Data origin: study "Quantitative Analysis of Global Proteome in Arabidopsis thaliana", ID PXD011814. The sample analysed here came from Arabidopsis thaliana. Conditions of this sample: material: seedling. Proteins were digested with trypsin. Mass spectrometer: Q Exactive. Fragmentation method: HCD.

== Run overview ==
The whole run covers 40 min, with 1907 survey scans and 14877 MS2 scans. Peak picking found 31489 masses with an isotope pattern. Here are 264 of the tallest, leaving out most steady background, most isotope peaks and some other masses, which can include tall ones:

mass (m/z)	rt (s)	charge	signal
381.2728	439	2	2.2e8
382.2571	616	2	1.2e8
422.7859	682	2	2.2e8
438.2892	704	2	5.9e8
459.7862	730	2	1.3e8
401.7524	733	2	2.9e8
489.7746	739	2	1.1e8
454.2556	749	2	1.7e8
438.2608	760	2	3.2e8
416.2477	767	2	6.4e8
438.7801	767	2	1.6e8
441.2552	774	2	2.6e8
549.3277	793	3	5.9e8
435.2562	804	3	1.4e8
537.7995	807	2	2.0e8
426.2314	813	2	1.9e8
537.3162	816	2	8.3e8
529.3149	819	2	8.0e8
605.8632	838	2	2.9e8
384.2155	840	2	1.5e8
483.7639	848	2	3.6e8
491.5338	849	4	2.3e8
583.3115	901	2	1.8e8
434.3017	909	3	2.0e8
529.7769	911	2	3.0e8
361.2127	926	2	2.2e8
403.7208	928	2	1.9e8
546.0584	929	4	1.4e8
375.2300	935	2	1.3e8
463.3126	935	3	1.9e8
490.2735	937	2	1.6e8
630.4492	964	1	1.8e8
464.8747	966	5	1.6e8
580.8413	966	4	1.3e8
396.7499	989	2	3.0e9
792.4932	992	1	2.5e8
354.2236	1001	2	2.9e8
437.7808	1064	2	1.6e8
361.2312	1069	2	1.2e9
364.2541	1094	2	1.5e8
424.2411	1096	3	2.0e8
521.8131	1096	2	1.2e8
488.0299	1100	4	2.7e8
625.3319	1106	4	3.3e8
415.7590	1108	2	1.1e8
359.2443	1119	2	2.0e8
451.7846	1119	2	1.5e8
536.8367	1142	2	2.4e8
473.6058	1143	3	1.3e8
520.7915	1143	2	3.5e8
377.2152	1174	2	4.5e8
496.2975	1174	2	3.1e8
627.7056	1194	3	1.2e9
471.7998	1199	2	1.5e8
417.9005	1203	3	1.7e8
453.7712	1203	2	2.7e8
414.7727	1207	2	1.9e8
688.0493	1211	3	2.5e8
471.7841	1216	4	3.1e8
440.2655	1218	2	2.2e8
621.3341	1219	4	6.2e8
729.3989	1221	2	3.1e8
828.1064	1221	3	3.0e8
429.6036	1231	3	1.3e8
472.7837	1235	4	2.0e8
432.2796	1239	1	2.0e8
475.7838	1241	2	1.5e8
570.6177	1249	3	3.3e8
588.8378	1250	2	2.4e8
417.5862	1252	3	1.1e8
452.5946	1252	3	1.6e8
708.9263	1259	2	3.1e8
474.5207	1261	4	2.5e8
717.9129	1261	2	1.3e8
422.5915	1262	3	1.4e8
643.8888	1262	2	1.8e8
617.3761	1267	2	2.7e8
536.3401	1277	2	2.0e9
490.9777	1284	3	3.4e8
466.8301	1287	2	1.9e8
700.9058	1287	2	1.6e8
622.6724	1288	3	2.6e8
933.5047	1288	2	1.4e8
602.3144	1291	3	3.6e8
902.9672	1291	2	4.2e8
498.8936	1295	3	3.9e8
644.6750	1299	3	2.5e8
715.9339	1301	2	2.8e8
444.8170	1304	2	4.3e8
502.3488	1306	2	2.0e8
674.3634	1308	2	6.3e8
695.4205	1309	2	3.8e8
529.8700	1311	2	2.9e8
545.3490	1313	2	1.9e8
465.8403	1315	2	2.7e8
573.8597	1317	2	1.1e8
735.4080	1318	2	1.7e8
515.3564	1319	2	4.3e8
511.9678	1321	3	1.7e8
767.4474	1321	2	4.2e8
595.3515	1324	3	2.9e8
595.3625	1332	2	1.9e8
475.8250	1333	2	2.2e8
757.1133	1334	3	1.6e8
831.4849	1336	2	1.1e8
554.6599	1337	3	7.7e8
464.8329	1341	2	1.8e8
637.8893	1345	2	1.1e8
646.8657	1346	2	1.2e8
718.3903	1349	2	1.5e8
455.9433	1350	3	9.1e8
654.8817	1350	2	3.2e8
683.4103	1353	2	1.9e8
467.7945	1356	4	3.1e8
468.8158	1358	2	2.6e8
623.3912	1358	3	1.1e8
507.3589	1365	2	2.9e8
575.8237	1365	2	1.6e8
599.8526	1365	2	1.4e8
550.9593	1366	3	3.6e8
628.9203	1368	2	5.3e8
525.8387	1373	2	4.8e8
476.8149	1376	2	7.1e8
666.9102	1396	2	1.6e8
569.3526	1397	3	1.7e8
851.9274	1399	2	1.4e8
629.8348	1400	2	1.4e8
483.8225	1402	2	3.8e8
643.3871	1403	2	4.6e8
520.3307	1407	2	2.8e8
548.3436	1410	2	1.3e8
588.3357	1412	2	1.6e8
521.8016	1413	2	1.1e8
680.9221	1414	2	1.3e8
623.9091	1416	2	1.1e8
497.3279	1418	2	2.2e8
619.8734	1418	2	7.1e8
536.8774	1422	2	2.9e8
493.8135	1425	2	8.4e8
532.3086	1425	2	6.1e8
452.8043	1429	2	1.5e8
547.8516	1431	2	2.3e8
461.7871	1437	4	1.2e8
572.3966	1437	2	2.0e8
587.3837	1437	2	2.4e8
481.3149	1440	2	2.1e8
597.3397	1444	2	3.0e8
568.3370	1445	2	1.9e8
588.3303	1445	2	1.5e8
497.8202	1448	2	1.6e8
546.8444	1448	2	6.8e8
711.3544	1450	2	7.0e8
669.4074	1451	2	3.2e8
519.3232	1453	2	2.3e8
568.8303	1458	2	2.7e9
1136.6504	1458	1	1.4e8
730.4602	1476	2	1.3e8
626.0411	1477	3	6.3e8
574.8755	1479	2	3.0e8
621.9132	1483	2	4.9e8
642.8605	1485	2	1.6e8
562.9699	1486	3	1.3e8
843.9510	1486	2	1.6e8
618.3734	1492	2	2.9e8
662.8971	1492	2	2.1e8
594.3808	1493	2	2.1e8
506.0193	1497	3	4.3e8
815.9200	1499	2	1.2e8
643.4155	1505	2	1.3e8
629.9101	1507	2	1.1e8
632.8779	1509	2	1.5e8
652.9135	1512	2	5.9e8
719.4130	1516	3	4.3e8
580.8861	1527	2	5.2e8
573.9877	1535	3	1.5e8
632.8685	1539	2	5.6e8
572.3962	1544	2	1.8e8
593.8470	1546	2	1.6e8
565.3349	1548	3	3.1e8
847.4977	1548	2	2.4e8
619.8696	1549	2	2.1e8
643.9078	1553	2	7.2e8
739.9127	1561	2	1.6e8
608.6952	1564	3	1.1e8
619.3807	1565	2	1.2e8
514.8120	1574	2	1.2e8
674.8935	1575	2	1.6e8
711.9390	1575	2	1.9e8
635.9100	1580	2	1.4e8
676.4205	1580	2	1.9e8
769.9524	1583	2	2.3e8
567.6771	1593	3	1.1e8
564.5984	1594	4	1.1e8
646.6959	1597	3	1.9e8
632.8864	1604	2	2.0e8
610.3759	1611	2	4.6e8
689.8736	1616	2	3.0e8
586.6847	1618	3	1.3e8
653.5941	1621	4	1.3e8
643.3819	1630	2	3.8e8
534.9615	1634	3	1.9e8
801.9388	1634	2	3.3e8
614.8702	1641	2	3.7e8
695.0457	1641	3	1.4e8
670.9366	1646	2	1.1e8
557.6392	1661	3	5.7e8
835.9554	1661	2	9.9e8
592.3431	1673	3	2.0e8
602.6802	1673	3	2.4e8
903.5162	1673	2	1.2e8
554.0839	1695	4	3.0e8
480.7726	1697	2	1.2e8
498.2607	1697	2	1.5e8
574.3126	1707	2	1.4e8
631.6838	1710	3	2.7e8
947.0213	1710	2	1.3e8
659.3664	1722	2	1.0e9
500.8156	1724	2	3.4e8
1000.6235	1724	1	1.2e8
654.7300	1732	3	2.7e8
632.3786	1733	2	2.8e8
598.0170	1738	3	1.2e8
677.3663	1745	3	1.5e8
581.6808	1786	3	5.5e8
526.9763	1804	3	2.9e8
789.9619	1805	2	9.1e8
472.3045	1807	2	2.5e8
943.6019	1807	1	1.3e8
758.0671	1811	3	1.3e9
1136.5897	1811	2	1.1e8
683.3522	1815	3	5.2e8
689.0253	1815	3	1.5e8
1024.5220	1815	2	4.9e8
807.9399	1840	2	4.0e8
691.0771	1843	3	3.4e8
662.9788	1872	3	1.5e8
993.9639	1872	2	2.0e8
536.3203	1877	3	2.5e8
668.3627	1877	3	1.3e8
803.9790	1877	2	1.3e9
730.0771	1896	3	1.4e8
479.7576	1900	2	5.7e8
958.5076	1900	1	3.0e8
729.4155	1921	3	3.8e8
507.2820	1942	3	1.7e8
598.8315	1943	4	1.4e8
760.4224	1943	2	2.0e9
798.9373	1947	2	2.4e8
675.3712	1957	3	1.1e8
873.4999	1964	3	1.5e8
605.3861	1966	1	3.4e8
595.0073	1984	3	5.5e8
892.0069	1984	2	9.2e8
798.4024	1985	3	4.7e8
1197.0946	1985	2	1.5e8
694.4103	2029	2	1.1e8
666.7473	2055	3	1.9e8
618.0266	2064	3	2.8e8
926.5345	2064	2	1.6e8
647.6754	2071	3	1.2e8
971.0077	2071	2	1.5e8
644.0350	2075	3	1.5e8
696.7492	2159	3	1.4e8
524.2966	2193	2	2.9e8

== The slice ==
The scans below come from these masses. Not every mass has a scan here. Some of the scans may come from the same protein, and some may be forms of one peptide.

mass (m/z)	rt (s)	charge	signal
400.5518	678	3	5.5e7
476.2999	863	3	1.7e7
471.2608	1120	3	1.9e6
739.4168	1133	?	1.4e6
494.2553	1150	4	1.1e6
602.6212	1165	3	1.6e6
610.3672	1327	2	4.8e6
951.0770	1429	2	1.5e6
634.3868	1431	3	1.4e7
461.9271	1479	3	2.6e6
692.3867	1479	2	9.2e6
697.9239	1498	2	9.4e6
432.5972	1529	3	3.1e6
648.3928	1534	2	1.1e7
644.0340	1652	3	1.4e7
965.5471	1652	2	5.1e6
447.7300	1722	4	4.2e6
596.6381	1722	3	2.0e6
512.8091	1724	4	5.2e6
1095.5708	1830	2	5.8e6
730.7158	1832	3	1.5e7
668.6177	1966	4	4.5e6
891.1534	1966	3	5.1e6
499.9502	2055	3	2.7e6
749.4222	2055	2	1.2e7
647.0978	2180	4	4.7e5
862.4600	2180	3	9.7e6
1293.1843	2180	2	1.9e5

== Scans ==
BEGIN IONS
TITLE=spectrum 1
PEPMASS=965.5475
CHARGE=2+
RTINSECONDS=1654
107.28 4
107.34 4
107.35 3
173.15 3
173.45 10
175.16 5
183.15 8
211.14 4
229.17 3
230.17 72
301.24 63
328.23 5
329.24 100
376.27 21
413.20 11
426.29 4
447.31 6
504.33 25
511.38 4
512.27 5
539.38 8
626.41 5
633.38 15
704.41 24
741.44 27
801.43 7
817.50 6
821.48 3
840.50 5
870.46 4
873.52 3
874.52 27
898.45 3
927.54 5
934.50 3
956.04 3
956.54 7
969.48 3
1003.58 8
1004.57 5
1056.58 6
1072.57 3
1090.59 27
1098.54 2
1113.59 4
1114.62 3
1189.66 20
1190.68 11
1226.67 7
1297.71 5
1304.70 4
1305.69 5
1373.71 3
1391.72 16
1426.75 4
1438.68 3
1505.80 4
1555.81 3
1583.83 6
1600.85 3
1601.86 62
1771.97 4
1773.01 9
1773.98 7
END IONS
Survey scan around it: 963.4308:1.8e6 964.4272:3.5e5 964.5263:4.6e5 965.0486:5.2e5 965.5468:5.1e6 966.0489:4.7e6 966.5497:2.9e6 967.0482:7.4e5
Top hit: [+229.1629]-VPISDVSEGLAEGAK[+229.1629]
Assignment confidence: confident
Source protein: Acylamino-acid-releasing enzyme (AARE, Q84LM4)
Explained peaks: y1 = 376.27, y2 = 447.31, y3 = 504.33, y4 = 633.38, y5 = 704.41, y6 = 817.50, y7 = 874.52, y8 = 1003.58, y9 = 1090.59, y10 = 1189.66, y11 = 1304.70, y12 = 1391.72, y14 = 1601.86, y14++ = 801.43, b1 = 329.24, b2 = 426.29, b3 = 539.38, b4 = 626.41, b5 = 741.44, b6 = 840.50, b7 = 927.54, b8 = 1056.58, b9 = 1113.59, b10 = 1226.67, b11 = 1297.71, b12 = 1426.75, y9-H2O = 1072.57, y12-H2O = 1373.71, y14-H2O = 1583.83, a1 = 301.24, a3 = 511.38, precursor-H2O++ = 956.54, PI-CO internal = 183.15, PI internal = 211.14, PISD internal = 413.20, PISDV internal = 512.27, intact tag = 230.17

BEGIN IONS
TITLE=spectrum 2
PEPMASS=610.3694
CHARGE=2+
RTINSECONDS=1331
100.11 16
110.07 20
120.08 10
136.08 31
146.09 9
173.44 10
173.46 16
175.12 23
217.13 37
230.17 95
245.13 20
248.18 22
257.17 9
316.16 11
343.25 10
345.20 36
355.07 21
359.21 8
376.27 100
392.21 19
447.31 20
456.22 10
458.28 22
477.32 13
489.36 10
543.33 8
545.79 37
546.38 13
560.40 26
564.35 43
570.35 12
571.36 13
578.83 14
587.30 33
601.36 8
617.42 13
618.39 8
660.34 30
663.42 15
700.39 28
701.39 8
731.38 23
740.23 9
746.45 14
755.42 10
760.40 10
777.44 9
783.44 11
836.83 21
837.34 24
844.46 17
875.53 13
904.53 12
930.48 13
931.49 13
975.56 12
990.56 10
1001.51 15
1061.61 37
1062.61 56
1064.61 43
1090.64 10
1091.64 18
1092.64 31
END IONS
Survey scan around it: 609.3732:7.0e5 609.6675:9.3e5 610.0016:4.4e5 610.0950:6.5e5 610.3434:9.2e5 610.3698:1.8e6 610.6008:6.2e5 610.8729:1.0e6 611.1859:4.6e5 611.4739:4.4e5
Top hit: [+229.1629]-DLSDAIK[+229.1629]
Assignment confidence: likely
Source protein: Tetratricopeptide repeat (TPR)-like superfamily protein (TRAPPC12, O65669), if the peptide is right
Explained peaks: y1 = 376.27, y2 = 489.36, y3 = 560.40, y6 = 875.53, b1 = 345.20, b2 = 458.28, b4 = 660.34, b5 = 731.38, b6 = 844.46, precursor-H2O++ = 601.36, intact tag = 230.17

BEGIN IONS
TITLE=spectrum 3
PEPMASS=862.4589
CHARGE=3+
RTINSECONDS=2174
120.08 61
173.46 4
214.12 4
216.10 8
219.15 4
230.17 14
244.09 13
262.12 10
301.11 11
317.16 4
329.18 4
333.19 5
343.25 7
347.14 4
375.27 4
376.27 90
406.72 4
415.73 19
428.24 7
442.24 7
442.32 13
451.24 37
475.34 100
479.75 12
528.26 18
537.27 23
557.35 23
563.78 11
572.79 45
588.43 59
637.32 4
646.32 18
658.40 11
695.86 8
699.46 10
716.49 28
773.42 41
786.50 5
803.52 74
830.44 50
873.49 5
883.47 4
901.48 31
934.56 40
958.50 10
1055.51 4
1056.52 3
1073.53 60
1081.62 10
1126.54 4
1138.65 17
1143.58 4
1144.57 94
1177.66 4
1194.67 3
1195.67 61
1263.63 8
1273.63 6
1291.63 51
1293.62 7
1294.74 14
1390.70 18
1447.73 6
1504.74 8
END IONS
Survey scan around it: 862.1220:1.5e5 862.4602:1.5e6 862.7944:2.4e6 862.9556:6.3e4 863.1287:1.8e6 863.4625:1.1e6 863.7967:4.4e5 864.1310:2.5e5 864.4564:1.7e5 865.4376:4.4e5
Top hit: [+229.1629]-LVDTN[+0.9840]GAGDAFVGGFMSQLVK[+229.1629]
Assignment confidence: confident
Source protein: adenosine kinase (AT9943_LOCUS18202, A0A7G2F5E9)
Explained peaks: y1 = 376.27, y2 = 475.34, y3 = 588.43, y4 = 716.49, y5 = 803.52, y6 = 934.56, y7 = 1081.62, y8 = 1138.65, y9 = 1195.67, y10 = 1294.74, b1 = 343.25, b2 = 442.32, b3 = 557.35, b4 = 658.40, b5 = 773.42, b6 = 830.44, b7 = 901.48, b8 = 958.50, b9 = 1073.53, b10 = 1144.57, b11 = 1291.63, b12 = 1390.70, b13 = 1447.73, b14 = 1504.74, y4-NH3 = 699.46, y9-H2O = 1177.66, b7-H2O = 883.47, b11-H2O = 1273.63, a7 = 873.49, a11 = 1263.63, VGG internal = 214.12, SQ internal = 216.10, N[+0.9840]GA internal = 244.09, GGF internal = 262.12, N[+0.9840]GAG internal = 301.11, SQL internal = 329.18, MSQ internal = 347.14, imm F = 120.08, intact tag = 230.17

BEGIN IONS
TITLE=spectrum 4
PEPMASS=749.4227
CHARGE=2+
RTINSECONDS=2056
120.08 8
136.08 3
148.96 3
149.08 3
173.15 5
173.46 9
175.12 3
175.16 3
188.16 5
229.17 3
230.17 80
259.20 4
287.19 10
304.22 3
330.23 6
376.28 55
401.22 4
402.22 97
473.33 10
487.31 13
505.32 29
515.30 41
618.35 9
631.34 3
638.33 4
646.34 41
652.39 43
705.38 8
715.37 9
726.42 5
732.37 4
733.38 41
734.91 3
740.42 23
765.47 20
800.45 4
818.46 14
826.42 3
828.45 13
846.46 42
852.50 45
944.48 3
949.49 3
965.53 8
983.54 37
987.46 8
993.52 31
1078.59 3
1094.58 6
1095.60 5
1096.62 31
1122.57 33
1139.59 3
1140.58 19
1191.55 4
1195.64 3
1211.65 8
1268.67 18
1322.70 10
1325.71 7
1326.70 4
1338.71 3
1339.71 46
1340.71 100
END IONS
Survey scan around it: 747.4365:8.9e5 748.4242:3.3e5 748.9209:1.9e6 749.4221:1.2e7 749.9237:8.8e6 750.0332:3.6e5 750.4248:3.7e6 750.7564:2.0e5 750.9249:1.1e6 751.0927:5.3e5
Top hit: [+229.1629]-GDIMSLFEK[+229.1629]
Assignment confidence: confident
Source protein: ADP-ribosylation factor GTPase-activating protein AGD5 (AGD5, Q9FL69)
Explained peaks: y1 = 376.28, y2 = 505.32, y3 = 652.39, y4 = 765.47, y5 = 852.50, y6 = 983.54, y7 = 1096.62, y8 = 1211.65, b1 = 287.19, b2 = 402.22, b3 = 515.30, b4 = 646.34, b5 = 733.38, b6 = 846.46, b7 = 993.52, b8 = 1122.57, y6-H2O = 965.53, b5-H2O = 715.37, b6-H2O = 828.45, a1 = 259.20, a3 = 487.31, a4 = 618.35, a5 = 705.38, a6 = 818.46, precursor-H2O++ = 740.42, imm F = 120.08, intact tag = 230.17

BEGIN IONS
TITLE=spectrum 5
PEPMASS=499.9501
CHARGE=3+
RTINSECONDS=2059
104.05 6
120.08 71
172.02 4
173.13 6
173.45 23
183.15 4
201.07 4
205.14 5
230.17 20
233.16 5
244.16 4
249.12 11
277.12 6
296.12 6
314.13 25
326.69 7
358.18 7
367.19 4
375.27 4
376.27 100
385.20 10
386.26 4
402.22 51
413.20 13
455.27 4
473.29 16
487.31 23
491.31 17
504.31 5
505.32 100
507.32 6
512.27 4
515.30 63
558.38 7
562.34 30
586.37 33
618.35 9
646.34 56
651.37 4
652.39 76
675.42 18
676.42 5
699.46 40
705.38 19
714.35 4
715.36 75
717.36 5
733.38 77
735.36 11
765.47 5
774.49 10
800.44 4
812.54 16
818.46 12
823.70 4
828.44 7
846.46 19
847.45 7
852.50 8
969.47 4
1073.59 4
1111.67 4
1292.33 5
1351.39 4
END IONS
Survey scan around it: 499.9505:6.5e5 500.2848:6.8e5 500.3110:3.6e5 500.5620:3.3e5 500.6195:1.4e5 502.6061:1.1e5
Same neutral mass as scan 4, at another charge and at about the same time. The peaks in common include scan 4's b4, b5, b6, y1, y2, y3, y4 and y5.
Top hit: [+229.1629]-GDIMSLFEK[+229.1629]
Assignment confidence: confident
Source protein: ADP-ribosylation factor GTPase-activating protein AGD5 (AGD5, Q9FL69)
Explained peaks: y1 = 376.27, y2 = 505.32, y3 = 652.39, y3++ = 326.69, y4 = 765.47, y5 = 852.50, b2 = 402.22, b3 = 515.30, b4 = 646.34, b5 = 733.38, b6 = 846.46, y2-H2O++ = 244.16, b5-H2O = 715.36, b6-H2O = 828.44, a3 = 487.31, a4 = 618.35, a5 = 705.38, a6 = 818.46, FE-CO internal = 249.12, FE internal = 277.12, imm M = 104.05, imm F = 120.08, intact tag = 230.17

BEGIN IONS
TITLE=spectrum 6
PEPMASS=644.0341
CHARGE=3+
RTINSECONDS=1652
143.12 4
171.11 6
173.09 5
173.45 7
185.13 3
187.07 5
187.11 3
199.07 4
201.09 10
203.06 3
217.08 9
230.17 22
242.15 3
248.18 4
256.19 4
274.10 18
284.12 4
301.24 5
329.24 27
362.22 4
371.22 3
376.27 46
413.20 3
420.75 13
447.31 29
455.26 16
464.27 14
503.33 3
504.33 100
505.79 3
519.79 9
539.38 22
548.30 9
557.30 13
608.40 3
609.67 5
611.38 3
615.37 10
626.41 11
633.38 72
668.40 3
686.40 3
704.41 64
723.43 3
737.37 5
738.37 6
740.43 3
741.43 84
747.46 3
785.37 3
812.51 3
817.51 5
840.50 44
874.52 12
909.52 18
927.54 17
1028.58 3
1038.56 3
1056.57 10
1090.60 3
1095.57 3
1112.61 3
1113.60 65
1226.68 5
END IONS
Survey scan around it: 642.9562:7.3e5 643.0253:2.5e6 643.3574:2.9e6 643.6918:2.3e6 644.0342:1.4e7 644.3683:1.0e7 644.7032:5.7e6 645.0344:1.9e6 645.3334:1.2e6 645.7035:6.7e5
Same neutral mass as scan 1, in a different charge state and at about the same time. Shared peaks include that scan's y1, y2, y3, y4, y5, y6, y7 and y9.
Top hit: [+229.1629]-VPISDVSEGLAEGAK[+229.1629]
Assignment confidence: confident
Source protein: Acylamino-acid-releasing enzyme (AARE, Q84LM4)
Explained peaks: y1 = 376.27, y2 = 447.31, y3 = 504.33, y4 = 633.38, y5 = 704.41, y6 = 817.51, y7 = 874.52, y9 = 1090.60, b1 = 329.24, b3 = 539.38, b4 = 626.41, b5 = 741.43, b6 = 840.50, b7 = 927.54, b8 = 1056.57, b9 = 1113.60, b10 = 1226.68, y4-H2O = 615.37, y5-H2O = 686.40, b4-H2O = 608.40, b5-H2O = 723.43, b7-H2O = 909.52, b8-H2O = 1038.56, a1 = 301.24, a6 = 812.51, a8 = 1028.58, GL-CO internal = 143.12, GL internal = 171.11, AE-CO internal = 173.09, LA internal = 185.13, EG internal = 187.07, VS internal = 187.11, SE-H2O internal = 199.07, AE internal = 201.09, SD internal = 203.06, SE internal = 217.08, GLA internal = 242.15, SEG internal = 274.10, PISD internal = 413.20, intact tag = 230.17

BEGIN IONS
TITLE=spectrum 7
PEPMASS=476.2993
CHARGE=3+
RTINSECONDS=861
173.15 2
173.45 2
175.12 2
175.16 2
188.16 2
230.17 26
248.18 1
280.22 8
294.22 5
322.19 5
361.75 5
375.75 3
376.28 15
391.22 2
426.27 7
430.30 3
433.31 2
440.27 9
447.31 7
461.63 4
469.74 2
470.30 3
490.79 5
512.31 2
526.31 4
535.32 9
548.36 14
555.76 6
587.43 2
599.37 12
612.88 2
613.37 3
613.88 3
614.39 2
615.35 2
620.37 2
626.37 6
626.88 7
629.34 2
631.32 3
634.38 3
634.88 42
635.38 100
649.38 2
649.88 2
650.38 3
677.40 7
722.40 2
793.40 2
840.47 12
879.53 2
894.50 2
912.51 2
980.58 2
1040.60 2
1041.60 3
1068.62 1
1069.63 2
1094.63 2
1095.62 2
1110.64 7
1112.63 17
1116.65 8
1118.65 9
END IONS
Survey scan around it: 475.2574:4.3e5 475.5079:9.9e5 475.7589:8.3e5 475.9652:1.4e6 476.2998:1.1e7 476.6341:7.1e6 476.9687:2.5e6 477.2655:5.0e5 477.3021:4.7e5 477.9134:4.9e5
Top hit: not identified

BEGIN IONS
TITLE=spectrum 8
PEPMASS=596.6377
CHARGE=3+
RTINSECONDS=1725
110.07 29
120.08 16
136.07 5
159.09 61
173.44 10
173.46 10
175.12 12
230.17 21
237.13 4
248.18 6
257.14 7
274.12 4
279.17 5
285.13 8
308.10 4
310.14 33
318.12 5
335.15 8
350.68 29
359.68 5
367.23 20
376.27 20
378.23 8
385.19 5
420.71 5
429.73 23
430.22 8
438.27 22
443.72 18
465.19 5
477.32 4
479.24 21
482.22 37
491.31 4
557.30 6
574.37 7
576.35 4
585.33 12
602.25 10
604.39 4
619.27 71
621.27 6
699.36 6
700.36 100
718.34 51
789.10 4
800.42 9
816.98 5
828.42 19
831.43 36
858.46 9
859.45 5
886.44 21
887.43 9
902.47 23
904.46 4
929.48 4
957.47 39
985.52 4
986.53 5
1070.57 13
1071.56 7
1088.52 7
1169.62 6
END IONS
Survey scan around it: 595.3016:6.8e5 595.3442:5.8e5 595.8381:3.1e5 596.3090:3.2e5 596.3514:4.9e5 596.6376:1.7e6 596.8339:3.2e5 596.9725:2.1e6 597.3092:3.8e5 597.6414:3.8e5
Top hit: [+229.1629]-HAFDWALVHFC[+57.0215]R
Assignment confidence: confident
Source protein: hypothetical protein (At2g21620, A0A178VRN2)
Explained peaks: y1 = 175.12, y2 = 335.15, y3 = 482.22, y4 = 619.27, y4++ = 310.14, y5 = 718.34, y5++ = 359.68, y6 = 831.43, y7 = 902.47, b1 = 367.23, b2 = 438.27, b3 = 585.33, b4 = 700.36, b4++ = 350.68, b5 = 886.44, b5++ = 443.72, b6 = 957.47, b6++ = 479.24, b7 = 1070.57, b8 = 1169.62, y2-NH3 = 318.12, y3-NH3 = 465.19, y4-NH3 = 602.25, a6 = 929.48, VH internal = 237.13, HF-CO internal = 257.14, HF internal = 285.13, FC[+57.0215] internal = 308.10, imm H = 110.07, imm F = 120.08, imm W = 159.09, intact tag = 230.17

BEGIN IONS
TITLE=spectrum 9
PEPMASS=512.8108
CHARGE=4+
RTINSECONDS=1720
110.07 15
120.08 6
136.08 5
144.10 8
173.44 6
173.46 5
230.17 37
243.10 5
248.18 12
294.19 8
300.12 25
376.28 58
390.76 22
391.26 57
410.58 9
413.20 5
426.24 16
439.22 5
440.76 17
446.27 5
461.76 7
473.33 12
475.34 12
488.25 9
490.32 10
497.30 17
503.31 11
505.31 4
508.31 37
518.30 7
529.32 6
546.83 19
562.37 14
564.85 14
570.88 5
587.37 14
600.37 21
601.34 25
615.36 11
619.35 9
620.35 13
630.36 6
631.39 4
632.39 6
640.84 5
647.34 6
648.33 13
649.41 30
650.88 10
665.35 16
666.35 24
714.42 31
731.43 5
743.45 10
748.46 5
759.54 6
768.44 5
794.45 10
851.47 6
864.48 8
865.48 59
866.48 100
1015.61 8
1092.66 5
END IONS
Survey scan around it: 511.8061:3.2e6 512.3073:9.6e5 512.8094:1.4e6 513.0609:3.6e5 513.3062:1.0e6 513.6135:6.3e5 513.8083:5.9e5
Top hit: [+229.1629]-LADTLHLVHAVSSVK[+229.1629]
Assignment confidence: confident
Source protein: hypothetical protein (At2g21620, A0A178VRN2)
Explained peaks: y1 = 376.28, y2 = 475.34, y3 = 562.37, y4 = 649.41, b3 = 529.32, b4 = 630.36, b5 = 743.45, b6++ = 440.76, b7++ = 497.30, b8 = 1092.66, b8++ = 546.83, b9++ = 615.36, b9+++ = 410.58, b10++ = 650.88, y4-H2O = 631.39, precursor-H2O++++ = 508.31, imm H = 110.07, intact tag = 230.17

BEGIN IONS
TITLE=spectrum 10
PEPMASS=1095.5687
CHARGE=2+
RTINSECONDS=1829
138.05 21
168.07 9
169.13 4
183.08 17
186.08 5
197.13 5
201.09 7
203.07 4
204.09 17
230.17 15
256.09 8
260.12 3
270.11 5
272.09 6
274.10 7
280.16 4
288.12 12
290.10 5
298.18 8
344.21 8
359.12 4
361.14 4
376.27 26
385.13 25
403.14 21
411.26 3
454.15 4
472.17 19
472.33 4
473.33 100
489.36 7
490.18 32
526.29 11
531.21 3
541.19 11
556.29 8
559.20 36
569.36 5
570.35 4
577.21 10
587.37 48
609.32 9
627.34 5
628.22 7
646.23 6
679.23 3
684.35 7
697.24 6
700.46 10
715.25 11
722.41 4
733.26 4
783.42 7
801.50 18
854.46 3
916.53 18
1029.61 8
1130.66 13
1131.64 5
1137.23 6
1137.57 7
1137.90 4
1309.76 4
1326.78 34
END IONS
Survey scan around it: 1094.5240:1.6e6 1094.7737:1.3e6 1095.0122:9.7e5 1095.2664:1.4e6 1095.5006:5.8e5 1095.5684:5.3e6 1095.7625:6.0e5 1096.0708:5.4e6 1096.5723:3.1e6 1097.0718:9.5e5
Top hit: [+42.0106]-SASDSTSSLPVTLDSINPK[+229.1629]
Assignment confidence: probable
Source protein: Alanine aminotransferase 2, mitochondrial (ALAAT2, Q9LDV4)
Explained peaks: y1 = 376.27, y2 = 473.33, y3 = 587.37, y4 = 700.46, b2 = 201.09, b3 = 288.12, b4 = 403.14, b5 = 490.18, y3-H2O = 569.36, y3-NH3 = 570.35, b2-H2O = 183.08, b3-H2O = 270.11, b4-H2O = 385.13, b5-H2O = 472.17, a3 = 260.12, PV-CO internal = 169.13, PV internal = 197.13, SD internal = 203.07, ASD-H2O internal = 256.09, SDS-H2O internal = 272.09, ASD internal = 274.10, SLP-H2O internal = 280.16, SDS internal = 290.10, SLP internal = 298.18, ASDS internal = 361.14, LPVT internal = 411.26, PVTLD internal = 526.29, intact tag = 230.17

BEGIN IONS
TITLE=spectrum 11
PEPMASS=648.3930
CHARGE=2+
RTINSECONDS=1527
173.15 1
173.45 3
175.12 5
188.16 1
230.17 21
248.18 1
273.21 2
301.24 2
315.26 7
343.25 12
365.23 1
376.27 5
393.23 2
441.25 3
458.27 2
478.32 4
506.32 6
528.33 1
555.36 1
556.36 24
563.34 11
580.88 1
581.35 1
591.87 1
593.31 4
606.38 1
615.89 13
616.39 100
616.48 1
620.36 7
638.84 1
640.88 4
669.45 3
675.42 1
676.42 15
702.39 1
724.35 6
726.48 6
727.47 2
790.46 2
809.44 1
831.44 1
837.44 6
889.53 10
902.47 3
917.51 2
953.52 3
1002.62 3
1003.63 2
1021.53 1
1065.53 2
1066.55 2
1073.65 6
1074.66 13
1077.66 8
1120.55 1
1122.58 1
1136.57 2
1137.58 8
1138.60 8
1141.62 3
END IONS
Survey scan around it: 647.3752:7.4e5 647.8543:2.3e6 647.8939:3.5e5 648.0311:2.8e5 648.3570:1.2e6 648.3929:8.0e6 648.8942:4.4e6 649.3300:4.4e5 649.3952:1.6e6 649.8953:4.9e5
Top hit: [+229.1629]-LYGLPM[+15.9949]K[+229.1629]
Assignment confidence: probable
Source protein: Argininosuccinate synthase, chloroplastic (At4g24830, Q9SZX3)
Explained peaks: y1 = 376.27, y3 = 620.36, y5 = 790.46, y6 = 953.52, b1 = 343.25, b2 = 506.32, b3 = 563.34, b4 = 676.42, y3-CH4SO = 556.36, y4-CH4SO = 669.45, y6-CH4SO = 889.53, a1 = 315.26, a2 = 478.32, precursor-CH4SO++ = 616.39, intact tag = 230.17
Apparently also in the isolation window: [+229.1629]-YAEMIPSVR, 2+, precursor 647.85. Ions: y1 = 175.12, y4 = 458.27, b3 = 593.31, y6 = 702.39, b4 = 724.35, y7 = 831.44, b5 = 837.44, y8 = 902.47

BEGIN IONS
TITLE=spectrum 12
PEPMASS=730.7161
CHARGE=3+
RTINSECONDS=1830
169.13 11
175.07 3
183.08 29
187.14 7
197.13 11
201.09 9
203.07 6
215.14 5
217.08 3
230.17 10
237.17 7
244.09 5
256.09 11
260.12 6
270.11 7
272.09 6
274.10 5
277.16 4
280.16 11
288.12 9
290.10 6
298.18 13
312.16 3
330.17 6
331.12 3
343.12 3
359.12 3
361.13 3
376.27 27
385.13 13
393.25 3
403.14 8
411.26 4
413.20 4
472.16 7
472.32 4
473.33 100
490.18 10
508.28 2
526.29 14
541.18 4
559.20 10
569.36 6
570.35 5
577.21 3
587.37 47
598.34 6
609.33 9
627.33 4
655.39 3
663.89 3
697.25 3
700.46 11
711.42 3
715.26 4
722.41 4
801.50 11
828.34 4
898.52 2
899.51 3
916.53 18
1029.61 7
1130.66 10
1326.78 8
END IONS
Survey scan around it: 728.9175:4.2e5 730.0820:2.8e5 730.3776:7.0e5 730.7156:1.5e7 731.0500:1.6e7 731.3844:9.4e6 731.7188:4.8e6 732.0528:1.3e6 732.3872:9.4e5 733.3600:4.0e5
The same neutral mass as scan 10, in a different charge state and at about the same time. The peaks in common include that scan's b2, b3, b4, b5, y1, y2, y3 and y4.
Top hit: [+42.0106]-SASDSTSSLPVTLDSINPK[+229.1629]
Assignment confidence: probable
Source protein: Alanine aminotransferase 2, mitochondrial (ALAAT2, Q9LDV4)
Explained peaks: y1 = 376.27, y2 = 473.33, y2++ = 237.17, y3 = 587.37, y4 = 700.46, b2 = 201.09, b3 = 288.12, b4 = 403.14, b5 = 490.18, y3-H2O = 569.36, y3-NH3 = 570.35, b2-H2O = 183.08, b3-H2O = 270.11, b4-H2O = 385.13, b5-H2O = 472.16, a3 = 260.12, PV-CO internal = 169.13, SS internal = 175.07, TL-CO internal = 187.14, PV internal = 197.13, SD internal = 203.07, TL internal = 215.14, ASD-H2O internal = 256.09, SDS-H2O internal = 272.09, ASD internal = 274.10, SLP-H2O internal = 280.16, SDS internal = 290.10, SLP internal = 298.18, TLD-H2O internal = 312.16, TLD internal = 330.17, ASDS internal = 361.13, LPVT internal = 411.26, PVTLD internal = 526.29, intact tag = 230.17

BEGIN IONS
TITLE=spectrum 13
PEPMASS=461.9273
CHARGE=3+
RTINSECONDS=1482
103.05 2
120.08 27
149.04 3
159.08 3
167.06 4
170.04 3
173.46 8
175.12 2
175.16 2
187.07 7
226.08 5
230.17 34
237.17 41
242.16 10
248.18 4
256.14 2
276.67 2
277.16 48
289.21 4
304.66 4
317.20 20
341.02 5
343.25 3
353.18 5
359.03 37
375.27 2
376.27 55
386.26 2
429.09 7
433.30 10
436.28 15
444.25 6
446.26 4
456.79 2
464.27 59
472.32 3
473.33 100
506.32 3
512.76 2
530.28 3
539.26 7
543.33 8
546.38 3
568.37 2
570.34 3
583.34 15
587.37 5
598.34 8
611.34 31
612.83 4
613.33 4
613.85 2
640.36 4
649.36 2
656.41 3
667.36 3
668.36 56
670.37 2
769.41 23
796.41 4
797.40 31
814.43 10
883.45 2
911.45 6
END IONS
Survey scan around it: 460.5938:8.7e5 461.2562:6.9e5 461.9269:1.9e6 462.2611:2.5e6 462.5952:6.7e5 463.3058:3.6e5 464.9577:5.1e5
Top hit: [+229.1629]-SFFGENPK[+229.1629]
Assignment confidence: confident
Source protein: Aldehyde dehydrogenase family 3 member F1 (ALDH3F1, Q70E96)
Explained peaks: y1 = 376.27, y2 = 473.33, y2++ = 237.17, y3 = 587.37, b1 = 317.20, b2 = 464.27, b3 = 611.34, b4 = 668.36, b5 = 797.40, b6 = 911.45, y3-NH3 = 570.34, b2-H2O = 446.26, a1 = 289.21, a2 = 436.28, a3 = 583.34, a4 = 640.36, a5 = 769.41, a6 = 883.45, GE-CO internal = 159.08, GE internal = 187.07, imm F = 120.08, intact tag = 230.17

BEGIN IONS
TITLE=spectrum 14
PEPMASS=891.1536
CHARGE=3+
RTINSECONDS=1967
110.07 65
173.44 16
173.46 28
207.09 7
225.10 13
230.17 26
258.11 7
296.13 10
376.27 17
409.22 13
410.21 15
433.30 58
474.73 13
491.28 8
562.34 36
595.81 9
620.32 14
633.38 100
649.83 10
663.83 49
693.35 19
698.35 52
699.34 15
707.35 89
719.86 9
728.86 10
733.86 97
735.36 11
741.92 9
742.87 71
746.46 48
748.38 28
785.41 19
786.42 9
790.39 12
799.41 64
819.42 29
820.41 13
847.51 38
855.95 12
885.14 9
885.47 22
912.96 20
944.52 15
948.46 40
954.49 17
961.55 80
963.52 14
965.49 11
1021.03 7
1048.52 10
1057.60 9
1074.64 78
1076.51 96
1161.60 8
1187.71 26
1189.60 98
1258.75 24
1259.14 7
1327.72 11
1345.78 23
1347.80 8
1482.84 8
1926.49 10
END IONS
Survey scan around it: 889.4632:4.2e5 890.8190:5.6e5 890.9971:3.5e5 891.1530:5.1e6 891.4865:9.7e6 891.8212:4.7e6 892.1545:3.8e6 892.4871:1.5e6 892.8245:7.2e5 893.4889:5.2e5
Top hit: [+229.1629]-FNEQAEQIHSAIINTIAEGK[+229.1629]
Assignment confidence: confident
Source protein: adenosine kinase (AT9943_LOCUS18202, A0A7G2F5E9)
Explained peaks: y1 = 376.27, y2 = 433.30, y3 = 562.34, y4 = 633.38, y5 = 746.46, y6 = 847.51, y7 = 961.55, y8 = 1074.64, y9 = 1187.71, y10 = 1258.75, y11 = 1345.78, y12 = 1482.84, y12++ = 741.92, b2 = 491.28, b3 = 620.32, b4 = 748.38, b5 = 819.42, b6 = 948.46, b7 = 1076.51, b8 = 1189.60, b9++ = 663.83, b10++ = 707.35, b11++ = 742.87, b12++ = 799.41, b13++ = 855.95, b14++ = 912.96, y7-NH3 = 944.52, y8-NH3 = 1057.60, b10-H2O++ = 698.35, b11-H2O++ = 733.86, b12-H2O++ = 790.39, b15-H2O++ = 954.49, a7 = 1048.52, a8 = 1161.60, precursor-H2O+++ = 885.14, precursor-NH3+++ = 885.47, HS-H2O internal = 207.09, HS internal = 225.10, EQ internal = 258.11, HSA internal = 296.13, IHSA internal = 409.22, imm H = 110.07, intact tag = 230.17

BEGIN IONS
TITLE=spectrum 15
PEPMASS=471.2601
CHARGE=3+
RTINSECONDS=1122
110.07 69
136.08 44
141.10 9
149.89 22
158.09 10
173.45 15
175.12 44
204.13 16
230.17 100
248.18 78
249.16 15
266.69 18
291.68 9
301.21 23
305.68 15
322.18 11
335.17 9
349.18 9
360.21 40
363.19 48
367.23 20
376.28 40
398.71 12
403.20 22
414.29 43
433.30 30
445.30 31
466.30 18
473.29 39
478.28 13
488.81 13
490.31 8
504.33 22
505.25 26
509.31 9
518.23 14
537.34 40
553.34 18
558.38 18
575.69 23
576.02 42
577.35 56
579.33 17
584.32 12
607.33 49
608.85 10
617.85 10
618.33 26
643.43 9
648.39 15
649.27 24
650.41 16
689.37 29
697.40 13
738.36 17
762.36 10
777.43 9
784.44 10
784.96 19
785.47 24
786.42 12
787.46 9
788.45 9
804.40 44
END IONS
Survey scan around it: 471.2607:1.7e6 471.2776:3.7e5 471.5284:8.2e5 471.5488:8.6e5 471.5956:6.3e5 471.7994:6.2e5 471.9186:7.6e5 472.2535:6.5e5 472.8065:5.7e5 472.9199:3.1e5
Top hit: [+229.1629]-HVAIIMDGNGR
Assignment confidence: confident
Source protein: Dehydrodolichyl diphosphate synthase 2 (At5g58770, Q56Y11)
Explained peaks: y1 = 175.12, y4 = 403.20, y5 = 518.23, y6 = 649.27, y7 = 762.36, b1 = 367.23, b2 = 466.30, b3 = 537.34, b4 = 650.41, y1-NH3 = 158.09, imm H = 110.07, intact tag = 230.17

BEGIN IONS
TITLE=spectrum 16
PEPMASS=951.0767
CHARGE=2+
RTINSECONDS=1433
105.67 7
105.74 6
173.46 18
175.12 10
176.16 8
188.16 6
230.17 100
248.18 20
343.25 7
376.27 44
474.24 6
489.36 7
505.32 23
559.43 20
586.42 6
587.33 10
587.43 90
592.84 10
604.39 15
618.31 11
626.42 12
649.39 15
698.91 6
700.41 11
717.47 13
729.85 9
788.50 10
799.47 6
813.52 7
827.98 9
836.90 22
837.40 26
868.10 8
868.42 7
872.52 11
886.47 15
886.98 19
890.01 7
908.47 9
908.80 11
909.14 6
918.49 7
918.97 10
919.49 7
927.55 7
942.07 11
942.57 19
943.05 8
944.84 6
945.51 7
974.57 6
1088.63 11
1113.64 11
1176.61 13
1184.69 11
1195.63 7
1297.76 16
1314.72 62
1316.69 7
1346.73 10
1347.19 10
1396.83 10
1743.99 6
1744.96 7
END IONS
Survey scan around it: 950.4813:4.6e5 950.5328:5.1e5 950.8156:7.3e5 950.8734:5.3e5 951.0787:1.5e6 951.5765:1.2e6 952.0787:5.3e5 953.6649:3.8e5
Top hit: [+229.1629]-K[+229.1629]PENWALVEK[+229.1629]
Assignment confidence: confident
Source protein: adenosine kinase (AT9943_LOCUS18202, A0A7G2F5E9) (or a close relative)
Explained peaks: y1 = 376.27, y2 = 505.32, y3 = 604.39, y4 = 717.47, y5 = 788.50, y7 = 1088.63, y9 = 1314.72, b1 = 587.43, b3 = 813.52, b4 = 927.55, b5 = 1113.64, b6 = 1184.69, b6++ = 592.84, b7 = 1297.76, b7++ = 649.39, b8 = 1396.83, b8++ = 698.91, a1 = 559.43, precursor-H2O++ = 942.07, precursor-NH3++ = 942.57, intact tag = 230.17

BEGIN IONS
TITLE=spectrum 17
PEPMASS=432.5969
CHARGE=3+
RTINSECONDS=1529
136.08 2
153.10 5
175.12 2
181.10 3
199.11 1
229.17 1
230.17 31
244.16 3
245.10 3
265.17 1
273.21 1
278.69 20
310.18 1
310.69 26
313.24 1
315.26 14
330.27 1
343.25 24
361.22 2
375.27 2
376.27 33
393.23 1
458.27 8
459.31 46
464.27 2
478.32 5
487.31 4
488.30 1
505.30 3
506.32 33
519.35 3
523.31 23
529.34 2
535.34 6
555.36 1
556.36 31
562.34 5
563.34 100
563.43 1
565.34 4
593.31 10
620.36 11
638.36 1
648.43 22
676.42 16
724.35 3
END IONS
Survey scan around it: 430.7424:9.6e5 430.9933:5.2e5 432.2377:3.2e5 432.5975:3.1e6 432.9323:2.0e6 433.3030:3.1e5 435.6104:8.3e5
The same neutral mass as scan 11, in a different charge state and at about the same time. The peaks in common include that scan's b1, b2, b3, b4, y1 and y3.
Top hit: [+229.1629]-LYGLPM[+15.9949]K[+229.1629]
Assignment confidence: confident
Source protein: Argininosuccinate synthase, chloroplastic (At4g24830, Q9SZX3)
Explained peaks: y1 = 376.27, y2 = 523.31, y3 = 620.36, y3++ = 310.69, b1 = 343.25, b2 = 506.32, b3 = 563.34, b4 = 676.42, y2-CH4SO = 459.31, y3-CH4SO = 556.36, y3-CH4SO++ = 278.69, b2-H2O = 488.30, a1 = 315.26, a2 = 478.32, a3 = 535.34, a4 = 648.43, PM[+15.9949] internal = 245.10, imm Y = 136.08, intact tag = 230.17

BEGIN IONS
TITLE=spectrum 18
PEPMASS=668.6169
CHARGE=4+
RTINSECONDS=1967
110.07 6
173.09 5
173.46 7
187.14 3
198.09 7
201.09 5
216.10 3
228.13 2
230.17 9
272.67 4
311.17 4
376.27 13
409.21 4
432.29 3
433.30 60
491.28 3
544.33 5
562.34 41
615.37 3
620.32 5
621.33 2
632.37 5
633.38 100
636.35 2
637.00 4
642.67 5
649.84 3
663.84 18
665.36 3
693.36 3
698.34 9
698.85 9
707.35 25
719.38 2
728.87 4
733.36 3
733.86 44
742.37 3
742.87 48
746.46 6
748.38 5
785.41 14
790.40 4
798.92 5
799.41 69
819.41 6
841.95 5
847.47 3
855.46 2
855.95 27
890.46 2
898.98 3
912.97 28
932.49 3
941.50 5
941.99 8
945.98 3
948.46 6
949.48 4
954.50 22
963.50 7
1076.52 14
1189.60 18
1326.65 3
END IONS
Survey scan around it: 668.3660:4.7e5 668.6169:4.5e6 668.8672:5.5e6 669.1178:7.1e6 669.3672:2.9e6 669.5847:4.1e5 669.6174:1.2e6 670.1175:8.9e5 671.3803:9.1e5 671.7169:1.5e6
The same neutral mass as scan 14, in a different charge state and at about the same time. Shared peaks include scan 14's b12++, b13++, b14++, y1, y2, y3, y4 and y5.
Top hit: [+229.1629]-FNEQAEQIHSAIINTIAEGK[+229.1629]
Assignment confidence: confident
Source protein: adenosine kinase (AT9943_LOCUS18202, A0A7G2F5E9)
Explained peaks: y1 = 376.27, y2 = 433.30, y3 = 562.34, y4 = 633.38, y5 = 746.46, b2 = 491.28, b4 = 748.38, b5 = 819.41, b6 = 948.46, b7 = 1076.52, b8 = 1189.60, b9 = 1326.65, b9++ = 663.84, b10++ = 707.35, b11++ = 742.87, b12++ = 799.41, b13++ = 855.95, b14++ = 912.97, b15++ = 963.50, y3-H2O = 544.33, y3-H2O++ = 272.67, y4-H2O = 615.37, b10-H2O++ = 698.34, b11-H2O++ = 733.86, b12-H2O++ = 790.40, b15-H2O++ = 954.50, AE-CO internal = 173.09, NT-H2O internal = 198.09, AE internal = 201.09, NT internal = 216.10, IN internal = 228.13, imm H = 110.07, intact tag = 230.17, b10-H2O++ M+1 = 698.85

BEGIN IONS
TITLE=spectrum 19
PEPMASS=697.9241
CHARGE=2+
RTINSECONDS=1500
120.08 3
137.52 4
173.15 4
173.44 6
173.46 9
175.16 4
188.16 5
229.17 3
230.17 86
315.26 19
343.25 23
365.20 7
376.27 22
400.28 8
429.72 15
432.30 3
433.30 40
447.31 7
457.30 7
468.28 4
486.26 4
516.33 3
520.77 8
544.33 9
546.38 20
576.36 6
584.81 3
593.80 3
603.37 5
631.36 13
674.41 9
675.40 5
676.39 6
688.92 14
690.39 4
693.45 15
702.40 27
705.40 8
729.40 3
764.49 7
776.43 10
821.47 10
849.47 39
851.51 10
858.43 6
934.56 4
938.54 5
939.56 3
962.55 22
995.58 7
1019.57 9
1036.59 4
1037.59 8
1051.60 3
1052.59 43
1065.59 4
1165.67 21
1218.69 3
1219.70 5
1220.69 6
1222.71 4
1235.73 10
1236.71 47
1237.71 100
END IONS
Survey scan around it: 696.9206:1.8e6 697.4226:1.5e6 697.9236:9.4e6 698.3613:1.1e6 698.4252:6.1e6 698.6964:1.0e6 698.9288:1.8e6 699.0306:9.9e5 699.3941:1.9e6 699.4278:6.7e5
Top hit: [+229.1629]-LGGSSAFIGK[+229.1629]
Assignment confidence: confident
Source protein: Probable fructokinase-6, chloroplastic (At1g66430, Q9C524) (or a close relative)
Explained peaks: y1 = 376.27, y2 = 433.30, y3 = 546.38, y4 = 693.45, y5 = 764.49, y6 = 851.51, y7 = 938.54, y8 = 995.58, y9 = 1052.59, b1 = 343.25, b2 = 400.28, b3 = 457.30, b4 = 544.33, b5 = 631.36, b6 = 702.40, b7 = 849.47, b8 = 962.55, b9 = 1019.57, a1 = 315.26, a4 = 516.33, a5 = 603.37, a6 = 674.41, a7 = 821.47, a8 = 934.56, precursor-H2O++ = 688.92, imm F = 120.08, intact tag = 230.17

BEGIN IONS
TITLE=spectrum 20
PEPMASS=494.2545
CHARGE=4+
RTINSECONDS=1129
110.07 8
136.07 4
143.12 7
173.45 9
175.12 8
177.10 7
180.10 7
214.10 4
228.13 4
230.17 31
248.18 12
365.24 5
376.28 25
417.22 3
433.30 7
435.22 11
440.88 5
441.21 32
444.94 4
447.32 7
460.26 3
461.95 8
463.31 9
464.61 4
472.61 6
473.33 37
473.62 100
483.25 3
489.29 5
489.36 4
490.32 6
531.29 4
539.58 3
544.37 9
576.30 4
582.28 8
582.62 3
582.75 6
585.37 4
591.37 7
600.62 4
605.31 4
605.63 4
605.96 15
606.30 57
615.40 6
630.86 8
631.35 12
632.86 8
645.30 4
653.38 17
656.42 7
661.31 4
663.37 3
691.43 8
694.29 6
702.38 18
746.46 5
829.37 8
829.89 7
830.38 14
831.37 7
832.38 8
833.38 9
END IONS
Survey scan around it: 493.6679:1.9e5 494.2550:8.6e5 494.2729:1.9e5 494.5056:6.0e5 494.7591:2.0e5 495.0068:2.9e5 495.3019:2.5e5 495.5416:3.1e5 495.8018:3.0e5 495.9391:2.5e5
Top hit: no reliable match

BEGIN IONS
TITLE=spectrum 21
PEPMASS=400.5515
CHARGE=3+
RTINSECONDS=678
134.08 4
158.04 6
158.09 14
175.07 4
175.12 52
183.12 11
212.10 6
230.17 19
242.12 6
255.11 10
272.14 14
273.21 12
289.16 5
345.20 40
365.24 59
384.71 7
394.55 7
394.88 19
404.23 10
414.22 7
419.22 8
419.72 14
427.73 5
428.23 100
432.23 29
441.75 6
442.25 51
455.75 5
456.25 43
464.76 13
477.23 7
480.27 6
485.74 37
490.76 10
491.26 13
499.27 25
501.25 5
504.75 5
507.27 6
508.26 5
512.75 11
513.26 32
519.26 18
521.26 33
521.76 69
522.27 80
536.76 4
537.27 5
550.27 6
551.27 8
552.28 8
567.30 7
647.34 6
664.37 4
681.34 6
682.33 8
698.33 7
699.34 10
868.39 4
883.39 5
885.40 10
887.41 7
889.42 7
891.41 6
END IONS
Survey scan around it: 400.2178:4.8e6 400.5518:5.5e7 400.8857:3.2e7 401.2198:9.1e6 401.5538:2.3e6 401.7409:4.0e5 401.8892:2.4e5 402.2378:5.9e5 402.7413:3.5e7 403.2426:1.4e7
Top hit: unidentified

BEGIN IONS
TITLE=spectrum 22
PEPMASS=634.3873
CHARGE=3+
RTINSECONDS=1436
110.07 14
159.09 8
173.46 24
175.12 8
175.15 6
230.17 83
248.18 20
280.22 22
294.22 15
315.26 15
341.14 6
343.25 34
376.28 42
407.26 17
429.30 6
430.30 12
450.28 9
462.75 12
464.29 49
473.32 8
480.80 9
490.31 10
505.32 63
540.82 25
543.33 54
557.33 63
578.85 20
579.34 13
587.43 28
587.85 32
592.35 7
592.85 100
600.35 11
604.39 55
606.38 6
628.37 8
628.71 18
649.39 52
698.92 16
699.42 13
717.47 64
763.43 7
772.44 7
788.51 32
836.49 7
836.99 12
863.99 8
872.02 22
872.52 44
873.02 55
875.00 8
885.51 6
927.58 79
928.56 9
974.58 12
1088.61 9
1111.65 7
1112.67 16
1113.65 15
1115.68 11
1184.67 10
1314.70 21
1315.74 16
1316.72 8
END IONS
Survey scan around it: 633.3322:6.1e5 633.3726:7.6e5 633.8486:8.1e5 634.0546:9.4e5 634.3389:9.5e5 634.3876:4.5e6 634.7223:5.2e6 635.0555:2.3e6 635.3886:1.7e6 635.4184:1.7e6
Same neutral mass as scan 16, in a different charge state and at about the same time. Shared peaks include scan 16's b7++, b8++, y1, y2, y3, y4, y5 and y9.
Top hit: [+229.1629]-K[+229.1629]PENWALVEK[+229.1629]
Assignment confidence: confident
Source protein: adenosine kinase (AT9943_LOCUS18202, A0A7G2F5E9) (or a close relative)
Explained peaks: y1 = 376.28, y2 = 505.32, y3 = 604.39, y4 = 717.47, y5 = 788.51, y6 = 974.58, y9 = 1314.70, b1 = 587.43, b1++ = 294.22, b3++ = 407.26, b4 = 927.58, b4++ = 464.29, b5 = 1113.65, b5++ = 557.33, b6 = 1184.67, b6++ = 592.85, b7++ = 649.39, b8++ = 698.92, b9++ = 763.43, precursor-H2O+++ = 628.37, precursor-NH3+++ = 628.71, PEN internal = 341.14, imm W = 159.09, intact tag = 230.17

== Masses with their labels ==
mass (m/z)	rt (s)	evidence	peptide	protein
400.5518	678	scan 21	unknown	-
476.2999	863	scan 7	unknown	-
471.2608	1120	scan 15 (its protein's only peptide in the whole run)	[+229.1629]-HVAIIMDGNGR	At5g58770 (rests on one peptide)
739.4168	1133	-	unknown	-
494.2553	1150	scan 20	unknown	-
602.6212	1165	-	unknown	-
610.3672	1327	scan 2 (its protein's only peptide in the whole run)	[+229.1629]-DLSDAIK[+229.1629] (uncertain)	TRAPPC12, if the peptide is right (rests on one peptide)
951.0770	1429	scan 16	[+229.1629]-K[+229.1629]PENWALVEK[+229.1629]	adenosine kinase (A0A7G2F5E9) (or a close relative)
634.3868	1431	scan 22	[+229.1629]-K[+229.1629]PENWALVEK[+229.1629]	adenosine kinase (A0A7G2F5E9) (or a close relative)
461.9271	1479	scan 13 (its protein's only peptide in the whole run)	[+229.1629]-SFFGENPK[+229.1629]	ALDH3F1 (rests on one peptide)
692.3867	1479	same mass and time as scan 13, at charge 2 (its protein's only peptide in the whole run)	[+229.1629]-SFFGENPK[+229.1629]	ALDH3F1 (rests on one peptide)
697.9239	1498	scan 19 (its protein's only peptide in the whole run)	[+229.1629]-LGGSSAFIGK[+229.1629]	At1g66430 (or a close relative) (rests on one peptide)
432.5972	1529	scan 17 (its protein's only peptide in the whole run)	[+229.1629]-LYGLPM[+15.9949]K[+229.1629]	At4g24830 (rests on one peptide)
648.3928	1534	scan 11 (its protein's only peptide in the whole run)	[+229.1629]-LYGLPM[+15.9949]K[+229.1629]	At4g24830 (rests on one peptide)
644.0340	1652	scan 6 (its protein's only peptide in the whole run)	[+229.1629]-VPISDVSEGLAEGAK[+229.1629]	AARE (rests on one peptide)
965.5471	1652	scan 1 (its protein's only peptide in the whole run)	[+229.1629]-VPISDVSEGLAEGAK[+229.1629]	AARE (rests on one peptide)
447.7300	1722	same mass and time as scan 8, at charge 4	[+229.1629]-HAFDWALVHFC[+57.0215]R	hypothetical protein (A0A178VRN2)
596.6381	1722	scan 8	[+229.1629]-HAFDWALVHFC[+57.0215]R	hypothetical protein (A0A178VRN2)
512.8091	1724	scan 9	[+229.1629]-LADTLHLVHAVSSVK[+229.1629]	hypothetical protein (A0A178VRN2)
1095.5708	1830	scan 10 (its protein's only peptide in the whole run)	[+42.0106]-SASDSTSSLPVTLDSINPK[+229.1629]	ALAAT2 (rests on one peptide)
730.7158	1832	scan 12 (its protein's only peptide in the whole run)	[+42.0106]-SASDSTSSLPVTLDSINPK[+229.1629]	ALAAT2 (rests on one peptide)
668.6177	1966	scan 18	[+229.1629]-FNEQAEQIHSAIINTIAEGK[+229.1629]	adenosine kinase (A0A7G2F5E9)
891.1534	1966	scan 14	[+229.1629]-FNEQAEQIHSAIINTIAEGK[+229.1629]	adenosine kinase (A0A7G2F5E9)
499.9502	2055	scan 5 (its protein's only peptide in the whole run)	[+229.1629]-GDIMSLFEK[+229.1629]	AGD5 (rests on one peptide)
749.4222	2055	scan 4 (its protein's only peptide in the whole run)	[+229.1629]-GDIMSLFEK[+229.1629]	AGD5 (rests on one peptide)
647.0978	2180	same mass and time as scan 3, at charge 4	[+229.1629]-LVDTN[+0.9840]GAGDAFVGGFMSQLVK[+229.1629]	adenosine kinase (A0A7G2F5E9)
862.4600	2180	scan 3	[+229.1629]-LVDTN[+0.9840]GAGDAFVGGFMSQLVK[+229.1629]	adenosine kinase (A0A7G2F5E9)
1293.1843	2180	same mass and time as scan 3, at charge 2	[+229.1629]-LVDTN[+0.9840]GAGDAFVGGFMSQLVK[+229.1629]	adenosine kinase (A0A7G2F5E9)

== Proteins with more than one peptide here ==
- Scans 3, 14, 16, 18 and 22: 3 peptides of adenosine kinase (AT9943_LOCUS18202, A0A7G2F5E9). These scans cover residues 328-347, 512-521 and 647-667 of its 700 residues. 1 of the peptides could also come from a close relative.
- Scans 8 and 9: 2 peptides of hypothetical protein (At2g21620, A0A178VRN2). These scans cover residues 54-80 of its 187 residues.